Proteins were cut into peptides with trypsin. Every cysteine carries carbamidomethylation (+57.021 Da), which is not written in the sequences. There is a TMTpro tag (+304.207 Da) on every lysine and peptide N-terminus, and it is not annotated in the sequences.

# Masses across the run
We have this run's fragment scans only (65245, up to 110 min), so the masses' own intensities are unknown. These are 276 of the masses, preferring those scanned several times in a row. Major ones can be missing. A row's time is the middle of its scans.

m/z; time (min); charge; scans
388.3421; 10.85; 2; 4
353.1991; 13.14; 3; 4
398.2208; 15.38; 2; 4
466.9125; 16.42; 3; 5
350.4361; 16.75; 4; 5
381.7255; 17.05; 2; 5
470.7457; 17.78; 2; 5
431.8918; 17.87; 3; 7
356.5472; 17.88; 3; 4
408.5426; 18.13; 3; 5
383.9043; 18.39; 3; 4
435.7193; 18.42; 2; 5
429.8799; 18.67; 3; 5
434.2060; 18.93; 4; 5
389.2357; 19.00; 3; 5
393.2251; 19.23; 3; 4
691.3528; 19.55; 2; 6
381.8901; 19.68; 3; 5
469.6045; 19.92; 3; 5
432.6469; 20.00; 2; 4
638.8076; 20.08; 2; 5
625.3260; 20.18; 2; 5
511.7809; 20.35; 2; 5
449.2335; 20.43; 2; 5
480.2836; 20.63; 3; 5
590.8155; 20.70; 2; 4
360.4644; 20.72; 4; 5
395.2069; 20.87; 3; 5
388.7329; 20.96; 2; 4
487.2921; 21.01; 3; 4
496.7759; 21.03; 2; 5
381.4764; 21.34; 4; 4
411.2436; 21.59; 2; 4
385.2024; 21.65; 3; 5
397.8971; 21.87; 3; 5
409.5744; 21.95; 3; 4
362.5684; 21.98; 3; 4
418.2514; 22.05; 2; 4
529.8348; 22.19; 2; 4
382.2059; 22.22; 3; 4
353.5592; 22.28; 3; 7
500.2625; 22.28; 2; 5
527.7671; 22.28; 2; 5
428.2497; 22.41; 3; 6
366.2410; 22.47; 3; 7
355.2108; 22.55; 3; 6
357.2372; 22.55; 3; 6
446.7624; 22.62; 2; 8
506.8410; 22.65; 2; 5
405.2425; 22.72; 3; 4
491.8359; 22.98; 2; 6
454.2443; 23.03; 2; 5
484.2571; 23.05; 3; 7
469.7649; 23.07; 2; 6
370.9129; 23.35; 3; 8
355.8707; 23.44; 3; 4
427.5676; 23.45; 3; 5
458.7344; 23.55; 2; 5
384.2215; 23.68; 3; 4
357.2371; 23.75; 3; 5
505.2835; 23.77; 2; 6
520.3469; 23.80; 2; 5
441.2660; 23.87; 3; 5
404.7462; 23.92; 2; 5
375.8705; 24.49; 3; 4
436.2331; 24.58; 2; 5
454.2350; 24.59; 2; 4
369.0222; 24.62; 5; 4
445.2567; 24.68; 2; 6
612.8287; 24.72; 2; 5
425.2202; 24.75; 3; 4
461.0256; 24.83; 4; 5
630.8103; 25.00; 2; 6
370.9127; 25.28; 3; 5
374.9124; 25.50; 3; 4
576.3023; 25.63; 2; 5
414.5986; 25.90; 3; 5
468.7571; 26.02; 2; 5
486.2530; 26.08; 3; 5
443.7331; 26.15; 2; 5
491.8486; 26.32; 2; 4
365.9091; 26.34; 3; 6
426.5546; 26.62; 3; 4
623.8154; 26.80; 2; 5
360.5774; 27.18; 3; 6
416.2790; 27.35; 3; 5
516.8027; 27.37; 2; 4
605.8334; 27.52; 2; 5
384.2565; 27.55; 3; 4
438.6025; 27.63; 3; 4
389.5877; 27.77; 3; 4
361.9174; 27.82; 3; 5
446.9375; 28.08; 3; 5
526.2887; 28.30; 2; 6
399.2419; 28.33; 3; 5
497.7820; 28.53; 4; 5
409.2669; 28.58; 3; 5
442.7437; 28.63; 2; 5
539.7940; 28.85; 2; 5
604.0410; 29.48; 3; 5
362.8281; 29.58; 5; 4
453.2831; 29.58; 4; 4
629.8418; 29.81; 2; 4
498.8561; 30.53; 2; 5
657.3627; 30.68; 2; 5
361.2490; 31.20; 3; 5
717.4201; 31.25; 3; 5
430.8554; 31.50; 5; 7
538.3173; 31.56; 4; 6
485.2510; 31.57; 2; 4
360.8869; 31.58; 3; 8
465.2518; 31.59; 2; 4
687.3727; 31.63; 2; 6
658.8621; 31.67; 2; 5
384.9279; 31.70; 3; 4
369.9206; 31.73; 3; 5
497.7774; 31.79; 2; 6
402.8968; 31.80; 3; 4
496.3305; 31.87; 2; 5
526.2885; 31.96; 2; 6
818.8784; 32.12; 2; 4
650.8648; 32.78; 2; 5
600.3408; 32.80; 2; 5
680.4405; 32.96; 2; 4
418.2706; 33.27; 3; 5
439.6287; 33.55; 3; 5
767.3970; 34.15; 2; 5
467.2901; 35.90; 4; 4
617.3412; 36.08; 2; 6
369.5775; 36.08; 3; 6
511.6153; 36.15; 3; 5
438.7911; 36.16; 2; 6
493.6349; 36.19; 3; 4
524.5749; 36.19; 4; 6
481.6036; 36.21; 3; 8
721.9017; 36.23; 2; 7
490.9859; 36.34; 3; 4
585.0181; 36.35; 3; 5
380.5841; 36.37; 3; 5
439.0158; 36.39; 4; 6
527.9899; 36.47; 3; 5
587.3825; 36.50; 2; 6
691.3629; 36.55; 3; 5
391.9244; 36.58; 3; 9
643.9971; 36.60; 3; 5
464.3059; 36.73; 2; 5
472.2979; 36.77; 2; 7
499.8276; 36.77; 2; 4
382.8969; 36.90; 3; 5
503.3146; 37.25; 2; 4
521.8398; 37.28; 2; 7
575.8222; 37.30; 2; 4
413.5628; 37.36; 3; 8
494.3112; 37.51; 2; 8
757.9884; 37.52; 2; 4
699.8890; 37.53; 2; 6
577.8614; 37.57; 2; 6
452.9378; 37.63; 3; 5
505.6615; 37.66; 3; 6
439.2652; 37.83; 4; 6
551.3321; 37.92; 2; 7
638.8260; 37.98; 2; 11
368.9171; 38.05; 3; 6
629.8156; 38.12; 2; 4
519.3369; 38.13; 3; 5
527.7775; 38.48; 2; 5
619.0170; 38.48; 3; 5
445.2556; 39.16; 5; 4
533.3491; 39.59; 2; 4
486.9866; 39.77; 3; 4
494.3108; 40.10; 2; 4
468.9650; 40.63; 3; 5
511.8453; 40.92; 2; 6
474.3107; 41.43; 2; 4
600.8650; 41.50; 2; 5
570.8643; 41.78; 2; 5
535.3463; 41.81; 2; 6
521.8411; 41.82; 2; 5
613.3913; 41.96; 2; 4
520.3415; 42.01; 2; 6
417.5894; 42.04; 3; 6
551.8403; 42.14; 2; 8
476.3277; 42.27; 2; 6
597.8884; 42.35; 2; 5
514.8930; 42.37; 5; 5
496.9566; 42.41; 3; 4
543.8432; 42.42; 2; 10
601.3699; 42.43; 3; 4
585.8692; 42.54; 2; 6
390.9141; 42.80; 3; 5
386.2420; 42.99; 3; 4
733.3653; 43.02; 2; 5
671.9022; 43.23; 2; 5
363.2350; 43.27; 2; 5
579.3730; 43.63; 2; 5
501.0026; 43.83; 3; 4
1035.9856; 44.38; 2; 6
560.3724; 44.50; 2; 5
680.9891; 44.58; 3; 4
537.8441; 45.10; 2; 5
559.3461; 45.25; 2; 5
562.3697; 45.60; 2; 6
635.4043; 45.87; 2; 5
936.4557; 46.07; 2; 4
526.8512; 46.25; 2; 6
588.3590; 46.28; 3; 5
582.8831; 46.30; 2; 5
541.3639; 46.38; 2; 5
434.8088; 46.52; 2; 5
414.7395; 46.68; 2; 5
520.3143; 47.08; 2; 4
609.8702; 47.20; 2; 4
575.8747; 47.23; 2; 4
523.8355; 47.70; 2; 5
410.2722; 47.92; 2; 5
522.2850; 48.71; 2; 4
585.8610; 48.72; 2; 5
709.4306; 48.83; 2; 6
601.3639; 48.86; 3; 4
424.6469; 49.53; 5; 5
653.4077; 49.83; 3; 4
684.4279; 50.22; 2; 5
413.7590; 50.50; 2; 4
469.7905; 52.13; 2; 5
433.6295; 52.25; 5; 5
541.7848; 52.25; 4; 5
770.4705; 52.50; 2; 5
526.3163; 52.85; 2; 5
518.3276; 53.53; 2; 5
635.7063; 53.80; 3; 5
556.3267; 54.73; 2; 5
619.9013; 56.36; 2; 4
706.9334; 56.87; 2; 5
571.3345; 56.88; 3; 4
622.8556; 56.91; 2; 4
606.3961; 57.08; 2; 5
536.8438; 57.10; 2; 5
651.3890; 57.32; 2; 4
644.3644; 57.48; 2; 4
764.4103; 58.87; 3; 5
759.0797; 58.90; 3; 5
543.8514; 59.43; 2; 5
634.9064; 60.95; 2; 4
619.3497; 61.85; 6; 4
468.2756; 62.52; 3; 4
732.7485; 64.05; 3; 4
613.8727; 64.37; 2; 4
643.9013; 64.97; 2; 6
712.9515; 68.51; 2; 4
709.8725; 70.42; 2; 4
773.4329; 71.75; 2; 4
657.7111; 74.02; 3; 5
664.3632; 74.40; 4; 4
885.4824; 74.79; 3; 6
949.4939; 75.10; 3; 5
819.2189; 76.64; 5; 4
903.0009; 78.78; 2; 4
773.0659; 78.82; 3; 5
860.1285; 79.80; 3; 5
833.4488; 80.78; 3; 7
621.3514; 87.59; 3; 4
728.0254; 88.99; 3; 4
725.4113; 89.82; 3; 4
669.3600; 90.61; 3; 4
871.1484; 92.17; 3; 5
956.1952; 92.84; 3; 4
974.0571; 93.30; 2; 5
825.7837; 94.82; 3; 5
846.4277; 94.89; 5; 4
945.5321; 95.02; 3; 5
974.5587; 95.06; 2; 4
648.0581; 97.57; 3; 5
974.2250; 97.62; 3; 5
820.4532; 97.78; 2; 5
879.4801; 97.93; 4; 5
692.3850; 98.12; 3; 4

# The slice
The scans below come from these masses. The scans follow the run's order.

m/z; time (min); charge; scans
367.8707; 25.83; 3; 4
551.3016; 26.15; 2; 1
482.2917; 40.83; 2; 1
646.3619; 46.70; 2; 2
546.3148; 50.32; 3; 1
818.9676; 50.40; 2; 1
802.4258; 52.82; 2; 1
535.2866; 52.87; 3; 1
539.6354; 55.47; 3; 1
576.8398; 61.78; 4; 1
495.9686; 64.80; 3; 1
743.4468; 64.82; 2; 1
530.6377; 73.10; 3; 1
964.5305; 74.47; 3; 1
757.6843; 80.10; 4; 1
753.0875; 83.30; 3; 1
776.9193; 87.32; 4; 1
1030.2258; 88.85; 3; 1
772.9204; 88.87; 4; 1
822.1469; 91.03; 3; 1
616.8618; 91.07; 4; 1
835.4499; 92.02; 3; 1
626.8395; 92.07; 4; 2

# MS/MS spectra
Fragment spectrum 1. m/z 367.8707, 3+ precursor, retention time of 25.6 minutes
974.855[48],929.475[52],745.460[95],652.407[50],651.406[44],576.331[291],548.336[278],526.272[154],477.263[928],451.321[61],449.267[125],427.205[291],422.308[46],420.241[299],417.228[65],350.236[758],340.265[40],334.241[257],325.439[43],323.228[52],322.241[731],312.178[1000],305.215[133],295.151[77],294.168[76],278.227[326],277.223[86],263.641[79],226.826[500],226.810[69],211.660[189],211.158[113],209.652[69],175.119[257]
Sequence: DGVVDHR
Estimated probability: 0.99
Assignments: 175.119 y1, 263.641 y4²⁺, 294.168 y2-H2O, 295.151 y2-NH3, 305.215 cleaved tag, 312.178 y2, 420.241 b1, 427.205 y3, 449.267 a2, 477.263 b2, 526.272 y4, 548.336 a3, 576.331 b3

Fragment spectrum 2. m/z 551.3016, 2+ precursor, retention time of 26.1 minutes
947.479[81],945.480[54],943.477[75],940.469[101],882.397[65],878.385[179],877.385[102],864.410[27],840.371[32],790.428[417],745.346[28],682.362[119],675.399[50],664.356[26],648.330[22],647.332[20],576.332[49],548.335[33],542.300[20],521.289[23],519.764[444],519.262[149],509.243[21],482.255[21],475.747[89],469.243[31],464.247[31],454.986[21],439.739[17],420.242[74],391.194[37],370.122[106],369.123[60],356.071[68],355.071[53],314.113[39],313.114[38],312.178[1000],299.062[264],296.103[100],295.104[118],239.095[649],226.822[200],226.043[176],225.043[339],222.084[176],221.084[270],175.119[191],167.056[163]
Same neutral mass as scan 1, at another charge. The peaks in common include scan 1's b1, b3, y1 and y2.
Sequence: DGVVDHR
Estimated probability: 0.90
Assignments: 175.119 y1, 312.178 y2, 420.242 b1, 464.247 b6²⁺, 509.243 y4-NH3, 542.300 precursor-H2O²⁺, 548.335 a3, 576.332 b3, 664.356 y6-H2O, 675.399 b4, 682.362 y6, 790.428 b5

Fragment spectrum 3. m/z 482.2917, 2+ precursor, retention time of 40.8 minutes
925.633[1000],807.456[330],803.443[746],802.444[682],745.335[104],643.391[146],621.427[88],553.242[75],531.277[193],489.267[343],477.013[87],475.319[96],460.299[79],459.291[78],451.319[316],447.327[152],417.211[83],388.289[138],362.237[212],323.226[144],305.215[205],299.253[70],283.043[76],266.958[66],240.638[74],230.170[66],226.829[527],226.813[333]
Sequence: unidentified

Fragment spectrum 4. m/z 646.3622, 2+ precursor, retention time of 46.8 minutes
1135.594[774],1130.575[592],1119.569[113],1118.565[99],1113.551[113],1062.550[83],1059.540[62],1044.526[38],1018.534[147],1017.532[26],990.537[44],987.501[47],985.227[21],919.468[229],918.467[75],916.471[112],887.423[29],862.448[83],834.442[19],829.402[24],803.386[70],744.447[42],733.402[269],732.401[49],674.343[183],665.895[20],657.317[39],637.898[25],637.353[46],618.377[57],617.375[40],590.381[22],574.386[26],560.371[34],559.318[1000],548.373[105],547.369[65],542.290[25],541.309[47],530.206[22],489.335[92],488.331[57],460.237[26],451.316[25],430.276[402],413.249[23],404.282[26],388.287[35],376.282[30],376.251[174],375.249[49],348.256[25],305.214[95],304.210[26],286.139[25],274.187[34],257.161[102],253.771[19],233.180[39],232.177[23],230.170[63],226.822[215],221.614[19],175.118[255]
Sequence: AIEDEGVVR
Estimated probability: 0.99
Assignments: 175.118 y1, 257.161 y2-NH3, 274.187 y2, 286.139 EGV internal, 305.214 cleaved tag, 348.256 a1, 376.251 b1, 413.249 y4-NH3, 430.276 y4, 489.335 b2, 541.309 y5-H2O, 542.290 y5-NH3, 559.318 y5, 590.381 a3, 618.377 b3, 637.353 precursor-H2O²⁺, 657.317 y6-NH3, 674.343 y6, 733.402 b4, 803.386 y7, 862.448 b5, 916.471 y8, 919.468 b6, 990.537 a7, 1018.534 b7

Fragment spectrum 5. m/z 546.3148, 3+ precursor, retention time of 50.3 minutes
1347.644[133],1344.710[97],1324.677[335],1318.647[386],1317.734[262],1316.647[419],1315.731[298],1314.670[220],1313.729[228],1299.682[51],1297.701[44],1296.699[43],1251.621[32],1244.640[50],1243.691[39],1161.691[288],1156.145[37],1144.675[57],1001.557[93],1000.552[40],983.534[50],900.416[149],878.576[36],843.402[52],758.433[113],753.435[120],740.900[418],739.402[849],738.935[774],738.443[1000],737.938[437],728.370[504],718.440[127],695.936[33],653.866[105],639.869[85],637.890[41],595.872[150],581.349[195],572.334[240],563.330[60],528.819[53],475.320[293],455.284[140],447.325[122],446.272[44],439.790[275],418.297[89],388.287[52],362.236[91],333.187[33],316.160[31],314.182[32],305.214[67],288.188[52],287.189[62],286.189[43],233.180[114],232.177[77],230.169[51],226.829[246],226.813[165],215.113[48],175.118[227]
Sequence: KGDFSYVGR
Estimated probability: 0.90
Assignments: 175.118 y1, 215.113 y2-NH3, 305.214 cleaved tag, 314.182 y3-NH3, 455.284 b3²⁺, 528.819 b4²⁺, 563.330 b5-H2O²⁺, 572.334 b5²⁺, 653.866 b6²⁺, 728.370 y6, 843.402 y7, 900.416 y8
Further peaks fit a co-eluting peptide: GIPADKISAR (3+), giving 333.187 y3, 446.272 y4, 475.320 b2, 758.433 b5, 878.576 y5, 1161.691 y8

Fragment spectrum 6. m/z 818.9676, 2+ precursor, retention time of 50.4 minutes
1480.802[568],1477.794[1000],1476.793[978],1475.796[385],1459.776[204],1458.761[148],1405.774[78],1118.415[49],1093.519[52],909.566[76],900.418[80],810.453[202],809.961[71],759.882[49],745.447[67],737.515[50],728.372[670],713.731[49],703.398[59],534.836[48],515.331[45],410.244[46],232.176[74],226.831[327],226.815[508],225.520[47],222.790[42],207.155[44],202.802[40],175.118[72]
Same neutral mass as scan 5, at another charge and at about the same time. Shared peaks include scan 5's y1, y6 and y8.
Sequence: KGDFSYVGR
Estimated probability: 0.95
Assignments: 175.118 y1, 703.398 b7²⁺, 728.372 y6, 737.515 b1, 809.961 precursor-H2O²⁺, 810.453 precursor-NH3²⁺, 900.418 y8, 909.566 b3, 1405.774 b7

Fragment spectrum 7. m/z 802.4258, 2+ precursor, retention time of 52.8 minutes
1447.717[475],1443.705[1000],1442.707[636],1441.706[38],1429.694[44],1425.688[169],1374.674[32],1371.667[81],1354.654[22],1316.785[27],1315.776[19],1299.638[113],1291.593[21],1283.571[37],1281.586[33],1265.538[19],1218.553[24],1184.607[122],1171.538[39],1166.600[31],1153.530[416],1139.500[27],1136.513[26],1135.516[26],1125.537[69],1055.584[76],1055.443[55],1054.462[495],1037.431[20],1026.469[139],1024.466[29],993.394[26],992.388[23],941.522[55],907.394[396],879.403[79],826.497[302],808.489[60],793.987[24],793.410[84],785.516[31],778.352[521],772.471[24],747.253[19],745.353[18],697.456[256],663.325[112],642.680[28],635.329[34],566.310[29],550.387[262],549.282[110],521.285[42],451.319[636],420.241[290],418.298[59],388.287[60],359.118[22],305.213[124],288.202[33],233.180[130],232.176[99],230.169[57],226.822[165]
Sequence: DENDEFVK
Estimated probability: 0.99
Assignments: 305.213 cleaved tag, 359.118 END internal, 420.241 b1, 451.319 y1, 521.285 a2, 549.282 b2, 550.387 y2, 635.329 a3, 663.325 b3, 697.456 y3, 778.352 b4, 808.489 y4-H2O, 826.497 y4, 879.403 a5, 907.394 b5, 941.522 y5, 1026.469 a6, 1037.431 b6-NH3, 1054.462 b6, 1125.537 a7, 1135.516 b7-H2O, 1136.513 b7-NH3, 1153.530 b7, 1166.600 y7-H2O, 1184.607 y7

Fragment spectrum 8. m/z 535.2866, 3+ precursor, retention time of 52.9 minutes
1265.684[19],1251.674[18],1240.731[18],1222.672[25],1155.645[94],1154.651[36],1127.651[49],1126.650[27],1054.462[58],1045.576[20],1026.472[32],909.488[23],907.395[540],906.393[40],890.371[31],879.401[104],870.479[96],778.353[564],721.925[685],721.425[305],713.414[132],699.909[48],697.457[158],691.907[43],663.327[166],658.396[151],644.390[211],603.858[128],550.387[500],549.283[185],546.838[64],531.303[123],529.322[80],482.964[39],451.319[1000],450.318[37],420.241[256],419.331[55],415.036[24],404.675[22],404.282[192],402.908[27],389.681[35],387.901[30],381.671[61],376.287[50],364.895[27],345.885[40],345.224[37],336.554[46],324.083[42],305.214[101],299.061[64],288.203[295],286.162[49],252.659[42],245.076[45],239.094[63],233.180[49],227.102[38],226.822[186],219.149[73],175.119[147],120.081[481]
The same neutral mass as scan 7, at another charge and at about the same time. Shared peaks include scan 7's b2, b3, b4, b5, b6, y1, y2 and y3.
Sequence: DENDEFVK
Estimated probability: 0.99
Assignments: 120.081 imm F, 245.076 DE internal, 305.214 cleaved tag, 420.241 b1, 451.319 y1, 549.283 b2, 550.387 y2, 663.327 b3, 697.457 y3, 778.353 b4, 879.401 a5, 890.371 b5-NH3, 907.395 b5, 1026.472 a6, 1054.462 b6

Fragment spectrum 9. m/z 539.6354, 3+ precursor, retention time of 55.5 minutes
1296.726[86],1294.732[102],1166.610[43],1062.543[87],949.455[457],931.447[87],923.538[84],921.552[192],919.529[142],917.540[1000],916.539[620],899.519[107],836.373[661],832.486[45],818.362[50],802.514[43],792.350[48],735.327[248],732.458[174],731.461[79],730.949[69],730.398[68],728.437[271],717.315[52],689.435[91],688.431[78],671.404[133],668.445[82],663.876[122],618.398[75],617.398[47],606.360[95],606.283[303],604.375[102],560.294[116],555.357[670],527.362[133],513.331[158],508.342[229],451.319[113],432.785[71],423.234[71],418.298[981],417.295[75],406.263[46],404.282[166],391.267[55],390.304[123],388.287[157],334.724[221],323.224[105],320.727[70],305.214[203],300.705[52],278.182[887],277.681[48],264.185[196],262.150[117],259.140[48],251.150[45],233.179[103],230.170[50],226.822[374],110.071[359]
Sequence: LHLLTESQESR
Estimated probability: 0.99
Assignments: 110.071 imm H, 251.150 HL internal, 262.150 y2, 278.182 b2²⁺, 305.214 cleaved tag, 334.724 b3²⁺, 390.304 a1, 391.267 b4²⁺, 418.298 b1, 432.785 b5-H2O²⁺, 527.362 a2, 555.357 b2, 606.283 y5, 668.445 b3, 717.315 y6-H2O, 735.327 y6, 818.362 y7-H2O, 836.373 y7, 931.447 y8-H2O, 949.455 y8, 1062.543 y9

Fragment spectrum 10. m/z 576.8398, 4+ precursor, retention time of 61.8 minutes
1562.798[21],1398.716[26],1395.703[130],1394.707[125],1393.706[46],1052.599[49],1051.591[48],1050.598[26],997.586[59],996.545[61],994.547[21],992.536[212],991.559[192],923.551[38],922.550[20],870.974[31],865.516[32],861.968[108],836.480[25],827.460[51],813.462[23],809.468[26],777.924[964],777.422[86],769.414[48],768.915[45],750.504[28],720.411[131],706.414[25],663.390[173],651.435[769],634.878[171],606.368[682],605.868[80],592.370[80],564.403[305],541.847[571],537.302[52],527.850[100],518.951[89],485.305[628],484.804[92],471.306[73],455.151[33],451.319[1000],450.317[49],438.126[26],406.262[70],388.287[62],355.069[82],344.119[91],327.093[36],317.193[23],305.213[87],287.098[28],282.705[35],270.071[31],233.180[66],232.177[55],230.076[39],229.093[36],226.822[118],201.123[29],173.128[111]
Sequence: TMKLEGGNDVSLK
Estimated probability: 0.99
Assignments: 173.128 SL-CO internal, 201.123 SL internal, 229.093 GGN internal, 230.076 ND internal, 282.705 y2²⁺, 287.098 GND internal, 305.213 cleaved tag, 344.119 GGND internal, 406.262 b1, 451.319 y1, 485.305 b3²⁺, 537.302 b2, 541.847 b4²⁺, 564.403 y2, 606.368 b5²⁺, 634.878 b6²⁺, 651.435 y3, 663.390 b7²⁺, 720.411 b8²⁺, 750.504 y4, 768.915 b9-H2O²⁺, 769.414 b9-NH3²⁺, 777.924 b9²⁺, 827.460 b10²⁺, 861.968 b11-H2O²⁺, 870.974 b11²⁺

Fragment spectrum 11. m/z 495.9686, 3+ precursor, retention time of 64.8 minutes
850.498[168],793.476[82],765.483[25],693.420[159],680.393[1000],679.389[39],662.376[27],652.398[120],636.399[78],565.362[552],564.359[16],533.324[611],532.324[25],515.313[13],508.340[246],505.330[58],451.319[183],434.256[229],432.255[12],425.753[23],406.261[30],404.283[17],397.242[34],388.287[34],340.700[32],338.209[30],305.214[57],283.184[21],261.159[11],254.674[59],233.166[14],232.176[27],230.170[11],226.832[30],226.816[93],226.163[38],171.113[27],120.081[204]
Sequence: EVFLGAGGK
Estimated probability: 0.99
Assignments: 120.081 imm F, 171.113 LG internal, 226.163 y1²⁺, 233.166 FL-CO internal, 254.674 y2²⁺, 261.159 FL internal, 283.184 y3²⁺, 305.214 cleaved tag, 406.261 a1, 434.256 b1, 451.319 y1, 505.330 a2, 508.340 y2, 515.313 b2-H2O, 533.324 b2, 565.362 y3, 636.399 y4, 652.398 a3, 662.376 b3-H2O, 680.393 b3, 693.420 y5, 765.483 a4, 793.476 b4, 850.498 b5

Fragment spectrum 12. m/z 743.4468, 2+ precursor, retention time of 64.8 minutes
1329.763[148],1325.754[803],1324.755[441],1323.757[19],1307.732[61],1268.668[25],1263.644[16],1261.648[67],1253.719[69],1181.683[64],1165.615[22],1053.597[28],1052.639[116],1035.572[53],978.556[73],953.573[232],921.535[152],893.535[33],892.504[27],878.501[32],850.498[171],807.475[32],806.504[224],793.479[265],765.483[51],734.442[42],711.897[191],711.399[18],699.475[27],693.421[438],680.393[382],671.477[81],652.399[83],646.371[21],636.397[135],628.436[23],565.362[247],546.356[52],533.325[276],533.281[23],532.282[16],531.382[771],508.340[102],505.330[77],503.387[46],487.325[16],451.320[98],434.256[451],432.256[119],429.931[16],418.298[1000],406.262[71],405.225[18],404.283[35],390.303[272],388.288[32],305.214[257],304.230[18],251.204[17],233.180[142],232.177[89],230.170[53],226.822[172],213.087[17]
The same neutral mass as scan 11, in a different charge state and at about the same time. Recurring here: scan 11's b3, b4, b5, y1, y2, y3, y4 and y5.
Sequence: EVFLGAGGK
Estimated probability: 0.99
Assignments: 305.214 cleaved tag, 406.262 a1, 434.256 b1, 451.320 y1, 505.330 a2, 508.340 y2, 533.325 b2, 565.362 y3, 636.397 y4, 652.399 a3, 680.393 b3, 693.421 y5, 734.442 precursor-H2O²⁺, 765.483 a4, 793.479 b4, 806.504 y6, 850.498 b5, 893.535 a6, 921.535 b6, 953.573 y7, 978.556 b7, 1035.572 b8, 1052.639 y8

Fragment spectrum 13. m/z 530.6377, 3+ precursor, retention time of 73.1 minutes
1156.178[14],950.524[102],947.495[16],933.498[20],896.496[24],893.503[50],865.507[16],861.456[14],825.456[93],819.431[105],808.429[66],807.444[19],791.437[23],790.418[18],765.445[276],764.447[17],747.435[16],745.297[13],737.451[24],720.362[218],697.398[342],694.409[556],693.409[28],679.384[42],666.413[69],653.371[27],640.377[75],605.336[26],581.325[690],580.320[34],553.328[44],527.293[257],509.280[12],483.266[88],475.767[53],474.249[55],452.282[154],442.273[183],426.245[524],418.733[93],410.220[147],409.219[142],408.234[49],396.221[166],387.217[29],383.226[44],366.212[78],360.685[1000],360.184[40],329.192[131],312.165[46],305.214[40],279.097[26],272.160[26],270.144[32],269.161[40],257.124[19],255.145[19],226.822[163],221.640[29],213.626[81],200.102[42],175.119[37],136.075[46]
Sequence: FELAQGLTPPGR
Estimated probability: 0.99
Assignments: 175.119 y1, 200.102 AQ internal, 213.626 y4²⁺, 255.145 y5-H2O²⁺, 257.124 AQG internal, 272.160 GLT internal, 305.214 cleaved tag, 312.165 y3-NH3, 329.192 y3, 408.234 y4-H2O, 409.219 y4-NH3, 426.245 y4, 452.282 b1, 509.280 y5-H2O, 527.293 y5, 553.328 a2, 581.325 b2, 640.377 y6, 666.413 a3, 679.384 y7-H2O, 694.409 b3, 697.398 y7, 737.451 a4, 747.435 b4-H2O, 765.445 b4, 807.444 y8-H2O, 808.429 y8-NH3, 825.456 y8, 865.507 a5, 893.503 b5, 896.496 y9, 933.498 b6-NH3, 950.524 b6

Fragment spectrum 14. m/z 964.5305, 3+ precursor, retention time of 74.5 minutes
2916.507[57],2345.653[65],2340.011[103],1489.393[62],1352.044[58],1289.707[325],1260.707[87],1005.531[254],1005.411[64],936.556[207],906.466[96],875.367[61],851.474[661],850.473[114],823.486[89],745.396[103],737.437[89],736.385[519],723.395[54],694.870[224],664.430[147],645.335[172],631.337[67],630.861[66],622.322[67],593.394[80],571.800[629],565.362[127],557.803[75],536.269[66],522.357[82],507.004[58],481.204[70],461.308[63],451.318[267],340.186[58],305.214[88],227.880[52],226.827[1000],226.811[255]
Sequence: EGMIGNVHFVTIPANANASAAAK
Estimated probability: 0.99
Assignments: 305.214 cleaved tag, 451.318 y1, 522.357 y2, 571.800 b8²⁺, 593.394 y3, 622.322 b3, 645.335 b9²⁺, 664.430 y4, 694.870 b10²⁺, 736.385 b11-H2O²⁺, 745.396 b11²⁺, 850.473 b13²⁺, 906.466 b6, 936.556 y7, 1005.531 b7, 1289.707 y11

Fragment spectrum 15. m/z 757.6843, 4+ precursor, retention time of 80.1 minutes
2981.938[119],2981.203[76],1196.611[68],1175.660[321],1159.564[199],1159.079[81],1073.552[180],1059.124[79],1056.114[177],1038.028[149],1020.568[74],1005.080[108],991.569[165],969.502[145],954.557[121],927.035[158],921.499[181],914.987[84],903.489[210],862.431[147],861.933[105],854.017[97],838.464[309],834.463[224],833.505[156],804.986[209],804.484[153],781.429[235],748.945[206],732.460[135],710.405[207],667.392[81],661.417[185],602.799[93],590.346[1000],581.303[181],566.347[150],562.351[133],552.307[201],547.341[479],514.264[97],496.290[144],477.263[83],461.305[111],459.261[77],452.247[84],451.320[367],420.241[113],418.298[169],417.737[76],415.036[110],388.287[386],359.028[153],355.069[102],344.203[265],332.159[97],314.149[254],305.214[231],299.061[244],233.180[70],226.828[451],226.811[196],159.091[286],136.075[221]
Sequence: N[Deamidated]GLPFSVTAEVKPSPLNTDK
Estimated probability: 0.99
Assignments: 305.214 cleaved tag, 314.149 PFS-H2O internal, 332.159 PFS internal, 420.241 b1, 451.320 y1, 477.263 b2, 496.290 y6²⁺, 562.351 a3, 566.347 y2, 590.346 b3, 661.417 EVK internal, 667.392 y3, 732.460 AEVK internal, 781.429 y4, 804.484 y9²⁺, 804.986 y9²⁺ M+1, 834.463 b5, 854.017 y10²⁺, 903.489 b6-H2O, 921.499 b6, 927.035 b12²⁺, 991.569 y6, 1020.568 b7, 1175.660 y8

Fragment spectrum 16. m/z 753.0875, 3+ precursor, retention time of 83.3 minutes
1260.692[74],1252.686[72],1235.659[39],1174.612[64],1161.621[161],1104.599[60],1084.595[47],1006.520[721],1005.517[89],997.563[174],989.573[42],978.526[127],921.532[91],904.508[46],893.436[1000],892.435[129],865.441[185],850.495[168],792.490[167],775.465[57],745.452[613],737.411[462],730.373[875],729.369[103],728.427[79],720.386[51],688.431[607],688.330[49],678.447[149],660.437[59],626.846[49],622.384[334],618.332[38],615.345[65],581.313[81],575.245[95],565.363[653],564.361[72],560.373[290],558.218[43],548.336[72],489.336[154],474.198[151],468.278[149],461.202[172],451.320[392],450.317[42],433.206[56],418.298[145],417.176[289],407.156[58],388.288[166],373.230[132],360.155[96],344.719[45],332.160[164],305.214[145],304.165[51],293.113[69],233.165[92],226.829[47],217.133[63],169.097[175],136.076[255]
Sequence: IAAQGPFDGVFIDGNK
Estimated probability: 0.99
Assignments: 304.165 GVF internal, 305.214 cleaved tag, 360.155 PFD internal, 417.176 GPFD internal, 418.298 b1, 433.206 FIDG internal, 451.320 y1, 489.336 b2, 548.336 y2-NH3, 560.373 b3, 565.363 y2, 622.384 y3, 660.437 a4, 688.431 b4, 720.386 y4-NH3, 728.427 b5-NH3, 737.411 y4, 745.452 b5, 850.495 y5, 989.573 b7, 997.563 y6, 1104.599 b8, 1161.621 b9, 1260.692 b10
Further peaks fit a co-eluting peptide: YFDYIPAYENLNK (3+), giving 615.345 b2, 678.447 y3, 730.373 b3, 792.490 y4, 893.436 b4, 921.532 y5, 1006.520 b5, 1084.595 y6, 1174.612 b7, 1252.686 y8

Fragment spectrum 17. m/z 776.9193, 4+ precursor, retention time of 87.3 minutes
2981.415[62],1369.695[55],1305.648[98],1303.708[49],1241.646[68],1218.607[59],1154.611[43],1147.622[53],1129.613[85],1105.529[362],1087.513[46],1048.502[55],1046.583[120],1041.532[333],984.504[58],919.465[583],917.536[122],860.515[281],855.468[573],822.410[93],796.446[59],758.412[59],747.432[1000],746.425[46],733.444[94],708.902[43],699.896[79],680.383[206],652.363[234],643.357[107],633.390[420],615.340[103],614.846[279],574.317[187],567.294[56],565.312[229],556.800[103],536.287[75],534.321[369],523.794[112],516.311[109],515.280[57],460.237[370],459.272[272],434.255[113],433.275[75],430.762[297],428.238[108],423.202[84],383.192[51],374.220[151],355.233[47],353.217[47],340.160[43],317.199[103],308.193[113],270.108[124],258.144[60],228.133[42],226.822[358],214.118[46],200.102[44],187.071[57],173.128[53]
Sequence: GATVNLGETVGIIAAQSIGEPGTQLTM[Oxidation]R
Estimated probability: 0.99
Assignments: 187.071 GE internal, 200.102 AQ internal, 214.118 VN internal, 228.133 NL internal, 258.144 TVG internal, 355.233 GIIA internal, 423.202 y3, 428.238 y8-CH4SO²⁺, 433.275 b2, 460.237 y8²⁺, 516.311 b3-H2O, 534.321 b3, 536.287 y4, 633.390 b4, 747.432 b5, 758.412 y7-CH4SO, 822.410 y7, 855.468 y8-CH4SO, 860.515 b6, 917.536 b7, 919.465 y8, 984.504 y9-CH4SO, 1041.532 y10-CH4SO, 1046.583 b8, 1048.502 y9, 1087.513 y10-H2O, 1105.529 y10, 1129.613 b9-H2O, 1147.622 b9, 1154.611 y11-CH4SO, 1218.607 y11, 1241.646 y12-CH4SO, 1303.708 b11, 1305.648 y12

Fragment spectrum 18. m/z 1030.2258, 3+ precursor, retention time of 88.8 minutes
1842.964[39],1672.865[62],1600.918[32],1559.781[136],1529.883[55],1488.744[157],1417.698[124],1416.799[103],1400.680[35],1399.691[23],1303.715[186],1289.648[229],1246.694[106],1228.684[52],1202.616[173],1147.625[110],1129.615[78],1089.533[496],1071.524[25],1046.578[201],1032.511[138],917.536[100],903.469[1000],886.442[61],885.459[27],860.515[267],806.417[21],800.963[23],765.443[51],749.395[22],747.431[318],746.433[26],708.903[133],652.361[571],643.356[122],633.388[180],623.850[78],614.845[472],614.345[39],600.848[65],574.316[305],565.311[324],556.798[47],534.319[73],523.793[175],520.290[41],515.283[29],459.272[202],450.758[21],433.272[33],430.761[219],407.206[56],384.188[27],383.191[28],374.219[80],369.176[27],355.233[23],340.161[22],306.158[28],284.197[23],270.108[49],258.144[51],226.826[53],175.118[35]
Against scan 17, the neutral mass is about 15.99 Da lighter. Recurring here: that scan's b3, b4, b5, b6, b7, b8, b9 and b11. Moved by the same mass: that scan's y3 to 407.206, y4 to 520.290, y7 to 806.417, y8 to 903.469, y9 to 1032.511.
Sequence: GATVNLGETVGIIAAQSIGEPGTQLTMR
Estimated probability: 0.99
Assignments: 175.118 y1, 258.144 TVG internal, 284.197 GII internal, 306.158 y2, 355.233 GIIA internal, 384.188 PGTQ internal, 407.206 y3, 433.272 b2, 520.290 y4, 534.319 b3, 633.388 b4, 747.431 b5, 749.395 y6, 806.417 y7, 860.515 b6, 885.459 y8-H2O, 886.442 y8-NH3, 903.469 y8, 917.536 b7, 1032.511 y9, 1046.578 b8, 1071.524 y10-H2O, 1089.533 y10, 1129.615 b9-H2O, 1147.625 b9, 1202.616 y11, 1228.684 b10-H2O, 1246.694 b10, 1289.648 y12, 1303.715 b11, 1399.691 y13-H2O, 1400.680 y13-NH3, 1416.799 b12, 1417.698 y13, 1488.744 y14, 1529.883 b13, 1559.781 y15, 1600.918 b14, 1672.865 y16, 1842.964 y18

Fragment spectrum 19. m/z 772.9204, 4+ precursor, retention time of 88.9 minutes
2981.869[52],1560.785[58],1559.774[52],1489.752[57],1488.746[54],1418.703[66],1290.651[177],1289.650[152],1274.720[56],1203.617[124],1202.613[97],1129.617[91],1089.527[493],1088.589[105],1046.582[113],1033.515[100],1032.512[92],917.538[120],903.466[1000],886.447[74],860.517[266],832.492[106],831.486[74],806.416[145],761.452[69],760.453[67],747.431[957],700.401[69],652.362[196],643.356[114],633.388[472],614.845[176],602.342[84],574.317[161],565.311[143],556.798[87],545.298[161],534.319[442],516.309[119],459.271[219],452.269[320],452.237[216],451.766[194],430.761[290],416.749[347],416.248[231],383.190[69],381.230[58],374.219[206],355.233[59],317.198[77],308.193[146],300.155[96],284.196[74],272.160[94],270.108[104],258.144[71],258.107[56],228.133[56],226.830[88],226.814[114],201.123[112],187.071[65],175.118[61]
The same neutral mass as scan 18, in a different charge state and at about the same time. The peaks in common include that scan's y7, y8, y9, y10, y11, y12, y14 and y15.
Sequence: GATVNLGETVGIIAAQSIGEPGTQLTMR
Estimated probability: 0.99
Assignments: 175.118 y1, 187.071 GE internal, 201.123 TV internal, 228.133 NL internal, 258.144 TVG internal, 272.160 ATV internal, 284.196 GII internal, 300.155 LGE internal, 355.233 GIIA internal, 452.237 y8²⁺, 516.309 b3-H2O, 534.319 b3, 633.388 b4, 747.431 b5, 806.416 y7, 860.517 b6, 886.447 y8-NH3, 903.466 y8, 917.538 b7, 1032.512 y9, 1033.515 y9 M+1, 1046.582 b8, 1089.527 y10, 1129.617 b9-H2O, 1202.613 y11, 1203.617 y11 M+1, 1289.650 y12, 1290.651 y12 M+1, 1488.746 y14, 1489.752 y14 M+1, 1559.774 y15, 1560.785 y15 M+1

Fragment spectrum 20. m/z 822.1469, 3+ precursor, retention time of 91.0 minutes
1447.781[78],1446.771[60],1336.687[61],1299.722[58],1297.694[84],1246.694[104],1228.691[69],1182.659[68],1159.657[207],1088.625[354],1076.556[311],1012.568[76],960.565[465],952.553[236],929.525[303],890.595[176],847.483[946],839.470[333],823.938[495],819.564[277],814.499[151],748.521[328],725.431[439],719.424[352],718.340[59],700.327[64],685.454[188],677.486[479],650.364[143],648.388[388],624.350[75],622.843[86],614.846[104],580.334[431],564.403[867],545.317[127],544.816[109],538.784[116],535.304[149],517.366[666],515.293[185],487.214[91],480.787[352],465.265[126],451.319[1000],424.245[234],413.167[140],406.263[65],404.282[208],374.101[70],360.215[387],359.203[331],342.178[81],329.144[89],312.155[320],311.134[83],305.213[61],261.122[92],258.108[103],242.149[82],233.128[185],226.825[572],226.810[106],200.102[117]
Sequence: TELAQLQASAEQAAALLK
Estimated probability: 0.99
Assignments: 200.102 AQ internal, 242.149 QL internal, 258.108 EQ internal, 305.213 cleaved tag, 311.134 AEQ-H2O internal, 329.144 AEQ internal, 342.178 QAAA internal, 406.263 b1, 451.319 y1, 535.304 b2, 564.403 y2, 648.388 b3, 677.486 y3, 719.424 b4, 748.521 y4, 819.564 y5, 847.483 b5, 890.595 y6, 960.565 b6, 1088.625 b7, 1159.657 b8, 1228.691 b9-H2O, 1246.694 b9, 1299.722 b10-H2O, 1446.771 b11, 1447.781 b11 M+1
Further peaks fit a co-eluting peptide: VLPAEDMPYLADGTPVDM[Oxidation]VLNPLGVPSR (4+), giving 359.203 y3, 515.293 y5, 517.366 b2, 685.454 b4, 725.431 y7, 814.499 b5, 839.470 y8, 929.525 b6, 952.553 y9

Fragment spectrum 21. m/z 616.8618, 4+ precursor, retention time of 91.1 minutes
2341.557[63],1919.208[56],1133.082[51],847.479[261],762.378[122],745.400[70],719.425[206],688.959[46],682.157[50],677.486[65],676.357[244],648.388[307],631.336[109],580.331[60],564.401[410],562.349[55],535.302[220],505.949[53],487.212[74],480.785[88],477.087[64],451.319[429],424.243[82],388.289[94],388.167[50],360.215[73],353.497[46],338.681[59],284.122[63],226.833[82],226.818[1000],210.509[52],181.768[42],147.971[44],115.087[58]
Same neutral mass as scan 20, in a different charge state and at about the same time. Shared peaks include scan 20's b2, b3, b4, b5, y1, y2 and y3.
Sequence: TELAQLQASAEQAAALLK
Estimated probability: 0.90
Assignments: 451.319 y1, 535.302 b2, 564.401 y2, 648.388 b3, 677.486 y3, 719.425 b4, 847.479 b5

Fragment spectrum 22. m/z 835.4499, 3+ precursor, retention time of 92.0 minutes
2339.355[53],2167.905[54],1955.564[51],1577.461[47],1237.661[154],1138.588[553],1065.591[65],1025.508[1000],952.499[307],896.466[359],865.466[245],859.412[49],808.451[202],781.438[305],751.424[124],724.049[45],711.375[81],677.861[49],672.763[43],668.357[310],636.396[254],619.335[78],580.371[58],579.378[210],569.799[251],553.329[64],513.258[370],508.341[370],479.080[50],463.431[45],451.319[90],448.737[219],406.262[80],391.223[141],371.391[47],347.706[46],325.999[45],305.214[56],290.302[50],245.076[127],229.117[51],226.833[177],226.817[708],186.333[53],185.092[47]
Sequence: TFDLDELVTTLSGGN[Deamidated]GAGK
Estimated probability: 0.99
Assignments: 229.117 DL internal, 245.076 DE internal, 305.214 cleaved tag, 406.262 b1, 451.319 y1, 508.341 y2, 553.329 b2, 579.378 y3, 636.396 y4, 668.357 b3, 751.424 y5, 781.438 b4, 808.451 y6, 865.466 y7, 896.466 b5, 952.499 y8, 1025.508 b6, 1065.591 y9, 1138.588 b7, 1237.661 b8

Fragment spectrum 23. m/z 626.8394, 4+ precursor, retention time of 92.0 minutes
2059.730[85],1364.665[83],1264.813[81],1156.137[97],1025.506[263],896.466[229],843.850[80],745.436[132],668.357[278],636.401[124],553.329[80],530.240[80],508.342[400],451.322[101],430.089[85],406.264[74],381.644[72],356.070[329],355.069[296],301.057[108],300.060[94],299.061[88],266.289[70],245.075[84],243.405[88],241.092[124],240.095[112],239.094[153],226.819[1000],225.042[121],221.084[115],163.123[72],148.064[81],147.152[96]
The same neutral mass as scan 22, at another charge and at about the same time. Recurring here: scan 22's b1, b2, b3, b5, b6, y1, y2 and y4.
Sequence: TFDLDELVTTLSGGN[Deamidated]GAGK
Estimated probability: 0.90
Assignments: 406.264 b1, 451.322 y1, 508.342 y2, 553.329 b2, 636.401 y4, 668.357 b3, 896.466 b5, 1025.506 b6

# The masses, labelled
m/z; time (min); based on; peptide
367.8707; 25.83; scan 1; DGVVDHR
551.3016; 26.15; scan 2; DGVVDHR
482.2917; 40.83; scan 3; no label
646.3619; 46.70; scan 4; AIEDEGVVR
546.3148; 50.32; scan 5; KGDFSYVGR
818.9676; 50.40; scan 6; KGDFSYVGR
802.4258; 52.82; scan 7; DENDEFVK
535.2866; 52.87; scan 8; DENDEFVK
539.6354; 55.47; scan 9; LHLLTESQESR
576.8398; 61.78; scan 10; TMKLEGGNDVSLK
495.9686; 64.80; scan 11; EVFLGAGGK
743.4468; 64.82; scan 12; EVFLGAGGK
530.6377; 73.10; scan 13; FELAQGLTPPGR
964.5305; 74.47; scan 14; EGMIGNVHFVTIPANANASAAAK
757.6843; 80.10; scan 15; N[Deamidated]GLPFSVTAEVKPSPLNTDK
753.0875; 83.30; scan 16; IAAQGPFDGVFIDGNK
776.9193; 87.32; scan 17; GATVNLGETVGIIAAQSIGEPGTQLTM[Oxidation]R
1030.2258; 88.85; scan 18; GATVNLGETVGIIAAQSIGEPGTQLTMR
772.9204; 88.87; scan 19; GATVNLGETVGIIAAQSIGEPGTQLTMR
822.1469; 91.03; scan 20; TELAQLQASAEQAAALLK
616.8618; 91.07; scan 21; TELAQLQASAEQAAALLK
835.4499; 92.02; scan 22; TFDLDELVTTLSGGN[Deamidated]GAGK
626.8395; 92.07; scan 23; TFDLDELVTTLSGGN[Deamidated]GAGK